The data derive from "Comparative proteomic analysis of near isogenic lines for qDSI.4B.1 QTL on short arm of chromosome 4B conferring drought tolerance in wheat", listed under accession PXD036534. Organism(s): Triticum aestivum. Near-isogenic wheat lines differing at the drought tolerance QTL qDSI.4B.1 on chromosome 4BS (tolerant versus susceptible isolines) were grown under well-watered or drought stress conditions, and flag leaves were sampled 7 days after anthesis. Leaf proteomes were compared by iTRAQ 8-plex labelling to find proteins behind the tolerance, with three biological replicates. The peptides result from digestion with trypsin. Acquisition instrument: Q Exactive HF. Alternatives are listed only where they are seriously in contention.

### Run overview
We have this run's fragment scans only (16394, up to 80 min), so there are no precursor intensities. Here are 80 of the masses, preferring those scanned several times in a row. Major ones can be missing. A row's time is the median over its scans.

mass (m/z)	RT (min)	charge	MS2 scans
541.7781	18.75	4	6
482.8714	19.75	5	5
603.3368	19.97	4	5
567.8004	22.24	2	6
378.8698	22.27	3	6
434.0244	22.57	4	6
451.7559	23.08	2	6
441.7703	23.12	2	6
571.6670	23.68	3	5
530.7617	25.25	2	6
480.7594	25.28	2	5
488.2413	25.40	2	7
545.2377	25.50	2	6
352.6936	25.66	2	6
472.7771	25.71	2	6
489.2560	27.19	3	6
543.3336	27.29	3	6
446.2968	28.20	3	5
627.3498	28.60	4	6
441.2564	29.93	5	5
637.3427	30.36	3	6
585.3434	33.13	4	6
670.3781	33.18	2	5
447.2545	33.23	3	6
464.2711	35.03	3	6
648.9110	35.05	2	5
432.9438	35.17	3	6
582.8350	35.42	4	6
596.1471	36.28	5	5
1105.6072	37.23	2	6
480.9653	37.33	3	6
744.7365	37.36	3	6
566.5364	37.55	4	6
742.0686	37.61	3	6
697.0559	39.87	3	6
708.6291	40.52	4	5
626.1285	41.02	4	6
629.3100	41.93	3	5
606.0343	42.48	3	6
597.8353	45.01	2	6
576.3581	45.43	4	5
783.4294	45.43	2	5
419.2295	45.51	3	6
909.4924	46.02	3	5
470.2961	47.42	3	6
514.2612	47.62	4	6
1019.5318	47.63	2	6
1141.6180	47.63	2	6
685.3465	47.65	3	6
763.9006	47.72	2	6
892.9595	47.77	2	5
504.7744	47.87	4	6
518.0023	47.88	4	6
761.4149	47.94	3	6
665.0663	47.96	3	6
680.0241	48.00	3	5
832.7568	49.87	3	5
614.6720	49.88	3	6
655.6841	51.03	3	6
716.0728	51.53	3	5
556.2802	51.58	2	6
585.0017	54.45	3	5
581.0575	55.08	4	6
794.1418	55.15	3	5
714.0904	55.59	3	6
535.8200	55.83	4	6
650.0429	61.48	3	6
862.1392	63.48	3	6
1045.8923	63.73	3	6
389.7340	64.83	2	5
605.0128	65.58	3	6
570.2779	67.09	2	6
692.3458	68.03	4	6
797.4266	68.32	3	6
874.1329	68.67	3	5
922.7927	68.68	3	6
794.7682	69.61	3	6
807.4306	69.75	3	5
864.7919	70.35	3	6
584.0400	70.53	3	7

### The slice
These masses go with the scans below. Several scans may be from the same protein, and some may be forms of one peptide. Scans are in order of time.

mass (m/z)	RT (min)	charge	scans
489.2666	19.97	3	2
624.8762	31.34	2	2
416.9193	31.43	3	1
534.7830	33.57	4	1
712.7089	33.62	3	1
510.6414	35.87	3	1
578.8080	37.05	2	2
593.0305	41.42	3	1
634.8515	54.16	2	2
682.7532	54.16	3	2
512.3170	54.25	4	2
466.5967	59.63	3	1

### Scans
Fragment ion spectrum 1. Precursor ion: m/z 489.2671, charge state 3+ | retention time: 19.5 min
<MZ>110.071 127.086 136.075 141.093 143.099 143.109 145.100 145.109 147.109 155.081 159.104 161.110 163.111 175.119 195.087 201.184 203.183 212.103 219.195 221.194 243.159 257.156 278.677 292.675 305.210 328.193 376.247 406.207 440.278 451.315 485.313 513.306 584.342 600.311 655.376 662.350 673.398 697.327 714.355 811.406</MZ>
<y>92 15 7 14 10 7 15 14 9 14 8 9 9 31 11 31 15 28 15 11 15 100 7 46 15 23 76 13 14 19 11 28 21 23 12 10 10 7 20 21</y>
Interpretation: [iTRAQ8plex]-AHAAPNC[Methylthio]K[iTRAQ8plex]
Assignment confidence: near certain
Protein: Malate dehydrogenase (CFC21_006430, A0A9R1DBY9)
Fragment assignments: 110.071 -> H immonium | 212.103 -> int. PN | 257.156 -> b2++ | 292.675 -> b3++ | 305.210 -> tag ion | 328.193 -> b4++ | 376.247 -> b1 | 406.207 -> y4++ | 451.315 -> y1 | 485.313 -> a2 | 513.306 -> b2 | 584.342 -> b3 | 600.311 -> y2 | 655.376 -> b4 | 697.327 -> y3-NH3 | 714.355 -> y3 | 811.406 -> y4

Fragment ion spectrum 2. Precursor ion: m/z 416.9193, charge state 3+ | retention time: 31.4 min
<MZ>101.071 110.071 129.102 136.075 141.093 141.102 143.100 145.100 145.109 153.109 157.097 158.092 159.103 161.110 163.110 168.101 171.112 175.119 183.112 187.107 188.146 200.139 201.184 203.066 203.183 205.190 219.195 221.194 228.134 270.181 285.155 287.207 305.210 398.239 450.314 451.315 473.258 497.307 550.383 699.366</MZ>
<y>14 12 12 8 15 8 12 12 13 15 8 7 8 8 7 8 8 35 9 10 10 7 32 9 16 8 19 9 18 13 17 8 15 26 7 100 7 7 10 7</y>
Interpretation: LGVQVSDVK[iTRAQ8plex]
Assignment confidence: near certain
Protein: Malate dehydrogenase (CFC21_006430, A0A9R1DBY9)
Fragment assignments: 101.071 -> Q immonium | 171.112 -> b2 | 270.181 -> b3 | 285.155 -> int. GVQ | 305.210 -> tag ion | 398.239 -> b4 | 451.315 -> y1 | 497.307 -> b5 | 550.383 -> y2 | 699.366 -> b7

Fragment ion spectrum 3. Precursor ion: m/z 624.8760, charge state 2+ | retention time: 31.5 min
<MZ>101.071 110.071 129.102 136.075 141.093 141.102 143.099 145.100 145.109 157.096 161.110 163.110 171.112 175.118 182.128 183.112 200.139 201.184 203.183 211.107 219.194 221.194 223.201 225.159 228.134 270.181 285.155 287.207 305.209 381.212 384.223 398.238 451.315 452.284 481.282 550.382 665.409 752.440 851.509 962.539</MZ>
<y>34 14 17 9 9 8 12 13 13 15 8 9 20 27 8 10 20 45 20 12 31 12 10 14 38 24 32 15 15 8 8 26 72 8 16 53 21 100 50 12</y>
The same neutral mass as scan 2, at another charge and at about the same time. The peaks in common include that scan's b2, b3, b4, y1 and y2.
Interpretation: LGVQVSDVK[iTRAQ8plex]
Assignment confidence: near certain
Protein: Malate dehydrogenase (CFC21_006430, A0A9R1DBY9)
Fragment assignments: 101.071 -> Q immonium | 129.102 -> int. GV-CO | 157.096 -> int. GV | 171.112 -> b2 | 200.139 -> int. VQ-CO | 228.134 -> int. VQ | 270.181 -> b3 | 285.155 -> int. GVQ | 305.209 -> tag ion | 381.212 -> b4-NH3 | 384.223 -> int. GVQV | 398.238 -> b4 | 451.315 -> y1 | 481.282 -> y6-H2O++ | 550.382 -> y2 | 665.409 -> y3 | 752.440 -> y4 | 851.509 -> y5 | 962.539 -> y6-NH3

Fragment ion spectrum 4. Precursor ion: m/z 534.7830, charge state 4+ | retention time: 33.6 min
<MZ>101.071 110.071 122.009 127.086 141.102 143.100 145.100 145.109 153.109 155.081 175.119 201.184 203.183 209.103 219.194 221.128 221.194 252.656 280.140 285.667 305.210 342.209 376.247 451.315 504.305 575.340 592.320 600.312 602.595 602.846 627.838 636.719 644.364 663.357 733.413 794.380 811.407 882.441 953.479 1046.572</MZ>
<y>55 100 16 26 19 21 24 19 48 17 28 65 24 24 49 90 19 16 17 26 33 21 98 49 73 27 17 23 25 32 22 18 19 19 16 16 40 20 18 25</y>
Against scan 1, this peptide measures about 670.32 Da heavier. Recurring here: scan 1's b1, y1, y2 and y4. Shifted by that mass, divided by the ion's charge: scan 1's b2++ to 592.320 (b9++ here), b3++ to 627.838 (b10++ here), b4++ to 663.357 (b11++ here).
Interpretation: [iTRAQ8plex]-AQASALEAHAAPNC[Methylthio]K[iTRAQ8plex]
Assignment confidence: near certain
Protein: Malate dehydrogenase (CFC21_006430, A0A9R1DBY9)
Fragment assignments: 101.071 -> Q immonium | 110.071 -> H immonium | 209.103 -> int. AH | 280.140 -> int. AHA | 305.210 -> tag ion | 376.247 -> b1 | 451.315 -> y1 | 504.305 -> b2 | 575.340 -> b3 | 592.320 -> b9++ | 600.312 -> y2 | 627.838 -> b10++ | 644.364 -> b4-H2O | 663.357 -> b11++ | 733.413 -> b5 | 794.380 -> y4-NH3 | 811.407 -> y4 | 882.441 -> y5 | 953.479 -> y6 | 1046.572 -> b8

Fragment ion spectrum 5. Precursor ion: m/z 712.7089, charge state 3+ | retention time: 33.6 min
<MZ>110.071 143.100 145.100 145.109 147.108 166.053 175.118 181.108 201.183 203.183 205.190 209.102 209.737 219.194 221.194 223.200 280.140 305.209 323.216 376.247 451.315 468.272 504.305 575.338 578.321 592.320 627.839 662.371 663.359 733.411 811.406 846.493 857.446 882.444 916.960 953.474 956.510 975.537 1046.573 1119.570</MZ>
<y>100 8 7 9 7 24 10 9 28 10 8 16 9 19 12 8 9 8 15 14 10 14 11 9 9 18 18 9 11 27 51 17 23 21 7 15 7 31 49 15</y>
Same neutral mass as scan 4, in a different charge state and at about the same time. Recurring here: that scan's b8, b9++, b10++, b11++, y1, y4, y5 and y6.
Interpretation: [iTRAQ8plex]-AQASALEAHAAPNC[Methylthio]K[iTRAQ8plex]
Assignment confidence: near certain
Protein: Malate dehydrogenase (CFC21_006430, A0A9R1DBY9)
Fragment assignments: 110.071 -> H immonium | 181.108 -> int. AH-CO | 209.102 -> int. AH | 280.140 -> int. AHA | 305.209 -> tag ion | 376.247 -> b1 | 451.315 -> y1 | 504.305 -> b2 | 575.338 -> b3 | 592.320 -> b9++ | 627.839 -> b10++ | 662.371 -> b4 | 663.359 -> b11++ | 733.411 -> b5 | 811.406 -> y4 | 846.493 -> b6 | 882.444 -> y5 | 953.474 -> y6 | 975.537 -> b7 | 1046.573 -> b8

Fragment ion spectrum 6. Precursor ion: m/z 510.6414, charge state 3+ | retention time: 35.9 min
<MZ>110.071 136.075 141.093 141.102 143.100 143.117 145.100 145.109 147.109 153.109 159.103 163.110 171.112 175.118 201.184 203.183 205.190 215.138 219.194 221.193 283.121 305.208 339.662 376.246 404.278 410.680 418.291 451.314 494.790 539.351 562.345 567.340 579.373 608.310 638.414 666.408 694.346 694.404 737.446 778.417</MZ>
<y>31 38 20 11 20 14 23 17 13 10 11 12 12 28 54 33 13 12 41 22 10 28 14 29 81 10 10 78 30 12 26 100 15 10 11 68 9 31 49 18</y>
Interpretation: [iTRAQ8plex]-VYVAVDQK[iTRAQ8plex]
Assignment confidence: near certain
Protein: Eukaryotic translation initiation factor 3 subunit G (LOC123138889, U5HTF2)
Fragment assignments: 136.075 -> Y immonium | 143.117 -> int. VA-CO | 171.112 -> int. VA | 305.208 -> tag ion | 404.278 -> b1 | 451.314 -> y1 | 539.351 -> a2 | 562.345 -> y2-NH3 | 567.340 -> b2 | 579.373 -> y2 | 638.414 -> a3 | 666.408 -> b3 | 694.404 -> y3 | 737.446 -> b4

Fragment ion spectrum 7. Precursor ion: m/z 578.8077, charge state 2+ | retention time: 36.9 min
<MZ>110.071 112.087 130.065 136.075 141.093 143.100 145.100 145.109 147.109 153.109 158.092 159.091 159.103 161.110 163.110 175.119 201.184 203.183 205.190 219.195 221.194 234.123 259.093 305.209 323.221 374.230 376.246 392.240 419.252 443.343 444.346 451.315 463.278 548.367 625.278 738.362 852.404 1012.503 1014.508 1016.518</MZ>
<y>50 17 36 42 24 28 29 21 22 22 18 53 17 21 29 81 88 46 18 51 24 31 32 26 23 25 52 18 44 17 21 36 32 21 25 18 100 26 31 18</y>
Interpretation: [iTRAQ8plex]-NISC[Methylthio]LTR
Assignment confidence: likely
Other candidates: [iTRAQ8plex]-NIC[Methylthio]TSIR, long shot
Another sequence also explains some of the peaks.
Protein: Malate dehydrogenase (CFC21_006430, A0A9R1DBY9), if the peptide is right
Fragment assignments under the best match: 112.087 -> R-NH3 immonium | 158.092 -> y1-NH3 | 175.119 -> y1 | 419.252 -> b1 | 625.278 -> y5 | 738.362 -> y6

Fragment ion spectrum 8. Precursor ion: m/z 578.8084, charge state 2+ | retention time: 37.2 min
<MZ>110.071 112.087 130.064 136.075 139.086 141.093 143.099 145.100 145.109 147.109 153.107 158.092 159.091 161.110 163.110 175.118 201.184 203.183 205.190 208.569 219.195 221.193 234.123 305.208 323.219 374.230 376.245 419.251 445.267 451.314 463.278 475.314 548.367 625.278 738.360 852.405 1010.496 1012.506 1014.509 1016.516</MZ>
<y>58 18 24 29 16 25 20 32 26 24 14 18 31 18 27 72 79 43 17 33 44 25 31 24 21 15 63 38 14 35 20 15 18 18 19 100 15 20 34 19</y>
Interpretation: [iTRAQ8plex]-NISC[Methylthio]LTR
Assignment confidence: likely
Other candidates: [iTRAQ8plex]-NIC[Methylthio]TSIR, long shot
Another sequence also explains some of the peaks.
Protein: Malate dehydrogenase (CFC21_006430, A0A9R1DBY9), if the peptide is right
Fragment assignments under the best match: 112.087 -> R-NH3 immonium | 158.092 -> y1-NH3 | 175.118 -> y1 | 419.251 -> b1 | 625.278 -> y5 | 738.360 -> y6

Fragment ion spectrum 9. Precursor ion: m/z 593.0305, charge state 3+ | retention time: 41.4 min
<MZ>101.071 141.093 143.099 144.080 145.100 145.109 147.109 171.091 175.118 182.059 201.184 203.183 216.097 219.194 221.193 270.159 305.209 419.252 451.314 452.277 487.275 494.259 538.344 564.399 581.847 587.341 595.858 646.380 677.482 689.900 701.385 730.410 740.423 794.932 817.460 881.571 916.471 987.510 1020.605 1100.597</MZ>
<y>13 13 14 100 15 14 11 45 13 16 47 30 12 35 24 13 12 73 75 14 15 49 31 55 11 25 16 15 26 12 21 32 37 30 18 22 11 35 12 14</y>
Interpretation: [iTRAQ8plex]-NPANTNALILK[iTRAQ8plex]
Assignment confidence: near certain
Protein: Malate dehydrogenase (CFC21_006430, A0A9R1DBY9)
Fragment assignments: 305.209 -> tag ion | 419.252 -> b1 | 451.314 -> y1 | 564.399 -> y2 | 587.341 -> b3 | 677.482 -> y3 | 701.385 -> b4 | 916.471 -> b6 | 987.510 -> b7 | 1100.597 -> b8

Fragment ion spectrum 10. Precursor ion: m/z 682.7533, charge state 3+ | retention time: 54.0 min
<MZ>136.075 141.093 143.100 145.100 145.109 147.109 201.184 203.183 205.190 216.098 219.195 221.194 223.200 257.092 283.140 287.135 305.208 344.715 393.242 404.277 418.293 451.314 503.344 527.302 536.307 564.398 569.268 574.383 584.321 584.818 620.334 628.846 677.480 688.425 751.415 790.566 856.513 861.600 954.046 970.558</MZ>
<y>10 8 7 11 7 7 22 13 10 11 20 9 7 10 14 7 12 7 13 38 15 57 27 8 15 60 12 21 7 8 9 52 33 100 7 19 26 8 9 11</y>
Relative to scan 9, the neutral mass is about 269.17 Da heavier. Shared peaks include scan 9's y1, y2 and y3. Moved by the same mass: that scan's b1 to 688.425 (b4 here), b3 to 856.513 (b6 here), b4 to 970.558 (b7 here).
Interpretation: [iTRAQ8plex]-VVANPANTNALILK[iTRAQ8plex]
Assignment confidence: near certain
Protein: Malate dehydrogenase (CFC21_006430, A0A9R1DBY9)
Fragment assignments: 216.098 -> int. NT | 283.140 -> int. ANP | 287.135 -> int. ANT | 305.208 -> tag ion | 404.277 -> b1 | 451.314 -> y1 | 503.344 -> b2 | 564.398 -> y2 | 574.383 -> b3 | 677.480 -> y3 | 688.425 -> b4 | 790.566 -> y4 | 856.513 -> b6 | 861.600 -> y5 | 970.558 -> b7

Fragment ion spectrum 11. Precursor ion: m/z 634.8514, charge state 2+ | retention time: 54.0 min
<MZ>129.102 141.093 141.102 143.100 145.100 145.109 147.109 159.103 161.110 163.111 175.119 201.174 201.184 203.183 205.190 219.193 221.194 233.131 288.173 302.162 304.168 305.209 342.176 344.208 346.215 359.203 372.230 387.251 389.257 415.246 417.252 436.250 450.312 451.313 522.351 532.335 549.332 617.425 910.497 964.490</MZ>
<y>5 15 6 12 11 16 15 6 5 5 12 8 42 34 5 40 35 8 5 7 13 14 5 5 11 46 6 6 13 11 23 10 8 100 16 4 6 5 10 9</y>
Interpretation: [iTRAQ8plex]-MLVFDPSR
Assignment confidence: very likely
Protein: Mitogen-activated protein kinase (LOC123049193, A0A3B5Y080)
Fragment assignments: 175.119 -> y1 | 305.209 -> tag ion | 342.176 -> y3-NH3 | 359.203 -> y3 | 436.250 -> b1 | 549.332 -> b2 | 910.497 -> b5

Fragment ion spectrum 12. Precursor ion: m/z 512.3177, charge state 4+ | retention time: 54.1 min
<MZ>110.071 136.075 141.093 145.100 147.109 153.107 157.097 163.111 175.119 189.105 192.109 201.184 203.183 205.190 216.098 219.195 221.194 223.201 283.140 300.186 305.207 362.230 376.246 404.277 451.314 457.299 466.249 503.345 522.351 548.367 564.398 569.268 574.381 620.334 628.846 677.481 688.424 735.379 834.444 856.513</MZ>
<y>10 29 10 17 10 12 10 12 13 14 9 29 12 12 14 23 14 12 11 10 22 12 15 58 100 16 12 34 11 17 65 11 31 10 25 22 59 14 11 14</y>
The same neutral mass as scan 10, at another charge and at about the same time. Recurring here: scan 10's b1, b2, b3, b4, b6, y1, y2 and y3.
Interpretation: [iTRAQ8plex]-VVANPANTNALILK[iTRAQ8plex]
Assignment confidence: near certain
Protein: Malate dehydrogenase (CFC21_006430, A0A9R1DBY9)
Fragment assignments: 216.098 -> int. NT | 283.140 -> int. ANP | 305.207 -> tag ion | 404.277 -> b1 | 451.314 -> y1 | 503.345 -> b2 | 564.398 -> y2 | 574.381 -> b3 | 677.481 -> y3 | 688.424 -> b4 | 856.513 -> b6

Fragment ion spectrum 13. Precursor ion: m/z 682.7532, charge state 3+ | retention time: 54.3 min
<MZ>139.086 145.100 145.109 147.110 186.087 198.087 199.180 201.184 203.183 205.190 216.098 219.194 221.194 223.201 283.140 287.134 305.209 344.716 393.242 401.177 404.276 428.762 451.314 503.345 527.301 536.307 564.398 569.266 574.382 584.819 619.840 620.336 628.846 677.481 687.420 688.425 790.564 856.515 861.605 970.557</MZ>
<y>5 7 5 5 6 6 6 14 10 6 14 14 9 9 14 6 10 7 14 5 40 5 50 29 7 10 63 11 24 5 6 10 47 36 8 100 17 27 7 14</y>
Same precursor as scan 10 and at about the same time. The peaks in common include scan 10's b4, b6, b7, y1, y2, y3, y4 and y5.
Interpretation: [iTRAQ8plex]-VVANPANTNALILK[iTRAQ8plex]
Assignment confidence: near certain
Protein: Malate dehydrogenase (CFC21_006430, A0A9R1DBY9)
Fragment assignments: 186.087 -> int. AN | 198.087 -> int. NT-H2O | 216.098 -> int. NT | 283.140 -> int. ANP | 287.134 -> int. ANT | 305.209 -> tag ion | 401.177 -> int. ANTN | 404.276 -> b1 | 451.314 -> y1 | 503.345 -> b2 | 564.398 -> y2 | 569.266 -> int. PANTNA | 574.382 -> b3 | 677.481 -> y3 | 688.425 -> b4 | 790.564 -> y4 | 856.515 -> b6 | 861.605 -> y5 | 970.557 -> b7

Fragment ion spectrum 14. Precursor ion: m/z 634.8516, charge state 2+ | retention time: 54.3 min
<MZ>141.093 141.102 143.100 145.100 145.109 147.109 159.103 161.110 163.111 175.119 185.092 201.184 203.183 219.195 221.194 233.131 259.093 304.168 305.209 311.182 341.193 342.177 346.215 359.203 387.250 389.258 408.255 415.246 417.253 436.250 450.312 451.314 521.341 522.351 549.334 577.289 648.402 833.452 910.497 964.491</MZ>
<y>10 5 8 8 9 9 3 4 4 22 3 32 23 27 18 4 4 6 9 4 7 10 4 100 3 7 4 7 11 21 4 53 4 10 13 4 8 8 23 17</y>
The same precursor as scan 11 and at about the same time. Recurring here: that scan's b1, b2, b5, y1 and y3.
Interpretation: [iTRAQ8plex]-MLVFDPSR
Assignment confidence: near certain
Protein: Mitogen-activated protein kinase (LOC123049193, A0A3B5Y080)
Fragment assignments: 175.119 -> y1 | 185.092 -> int. PS | 305.209 -> tag ion | 341.193 -> y3-H2O | 342.177 -> y3-NH3 | 359.203 -> y3 | 408.255 -> a1 | 436.250 -> b1 | 521.341 -> a2 | 549.334 -> b2 | 648.402 -> b3 | 833.452 -> y7 | 910.497 -> b5

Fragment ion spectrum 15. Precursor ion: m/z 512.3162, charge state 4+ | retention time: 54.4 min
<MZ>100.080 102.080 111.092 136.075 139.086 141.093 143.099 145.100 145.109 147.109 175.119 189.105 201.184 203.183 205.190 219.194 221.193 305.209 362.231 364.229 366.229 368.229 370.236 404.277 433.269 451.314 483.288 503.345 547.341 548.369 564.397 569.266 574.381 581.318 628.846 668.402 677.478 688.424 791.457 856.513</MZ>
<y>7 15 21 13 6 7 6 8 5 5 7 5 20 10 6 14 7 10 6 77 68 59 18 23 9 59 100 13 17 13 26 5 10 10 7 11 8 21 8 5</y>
Same neutral mass as scan 13, at another charge and at about the same time. Shared peaks include that scan's b1, b2, b3, b4, b6, y1, y2 and y3.
Interpretation: [iTRAQ8plex]-VVANPANTNALILK[iTRAQ8plex]
Assignment confidence: near certain
Protein: Malate dehydrogenase (CFC21_006430, A0A9R1DBY9)
Fragment assignments: 305.209 -> tag ion | 404.277 -> b1 | 451.314 -> y1 | 503.345 -> b2 | 564.397 -> y2 | 569.266 -> int. PANTNA | 574.381 -> b3 | 677.478 -> y3 | 688.424 -> b4 | 856.513 -> b6

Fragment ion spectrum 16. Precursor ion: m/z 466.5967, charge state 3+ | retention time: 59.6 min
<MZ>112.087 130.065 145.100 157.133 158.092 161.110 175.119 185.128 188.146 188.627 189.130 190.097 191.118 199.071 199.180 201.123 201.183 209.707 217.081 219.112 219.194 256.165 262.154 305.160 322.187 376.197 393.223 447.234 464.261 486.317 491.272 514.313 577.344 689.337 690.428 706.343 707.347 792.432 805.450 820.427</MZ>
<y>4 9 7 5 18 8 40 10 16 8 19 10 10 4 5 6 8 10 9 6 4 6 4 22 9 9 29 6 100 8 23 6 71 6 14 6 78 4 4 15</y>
Interpretation: unassigned

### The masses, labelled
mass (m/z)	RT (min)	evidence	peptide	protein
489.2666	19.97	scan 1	[iTRAQ8plex]-AHAAPNC[Methylthio]K[iTRAQ8plex]	Malate dehydrogenase (A0A9R1DBY9)
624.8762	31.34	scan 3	LGVQVSDVK[iTRAQ8plex]	Malate dehydrogenase (A0A9R1DBY9)
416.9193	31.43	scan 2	LGVQVSDVK[iTRAQ8plex]	Malate dehydrogenase (A0A9R1DBY9)
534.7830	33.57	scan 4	[iTRAQ8plex]-AQASALEAHAAPNC[Methylthio]K[iTRAQ8plex]	Malate dehydrogenase (A0A9R1DBY9)
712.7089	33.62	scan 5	[iTRAQ8plex]-AQASALEAHAAPNC[Methylthio]K[iTRAQ8plex]	Malate dehydrogenase (A0A9R1DBY9)
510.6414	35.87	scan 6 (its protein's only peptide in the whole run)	[iTRAQ8plex]-VYVAVDQK[iTRAQ8plex]	Eukaryotic translation initiation factor 3 subunit G (U5HTF2) (rests on one peptide)
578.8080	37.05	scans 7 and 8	[iTRAQ8plex]-NISC[Methylthio]LTR (uncertain)	Malate dehydrogenase (A0A9R1DBY9), if the peptide is right
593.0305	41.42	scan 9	[iTRAQ8plex]-NPANTNALILK[iTRAQ8plex]	Malate dehydrogenase (A0A9R1DBY9)
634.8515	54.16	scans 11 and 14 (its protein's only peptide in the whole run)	[iTRAQ8plex]-MLVFDPSR	Mitogen-activated protein kinase (A0A3B5Y080) (rests on one peptide)
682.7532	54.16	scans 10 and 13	[iTRAQ8plex]-VVANPANTNALILK[iTRAQ8plex]	Malate dehydrogenase (A0A9R1DBY9)
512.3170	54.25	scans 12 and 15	[iTRAQ8plex]-VVANPANTNALILK[iTRAQ8plex]	Malate dehydrogenase (A0A9R1DBY9)
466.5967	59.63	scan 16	unlabelled	-

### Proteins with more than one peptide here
- Scans 1, 2, 3, 4, 5, 9, 10, 12, 13 and 15: 5 peptides of Malate dehydrogenase (CFC21_006430, A0A9R1DBY9). These scans cover residues 113-127, 130-143 and 173-181 of its 333 residues. Scans 7 and 8 may belong here too.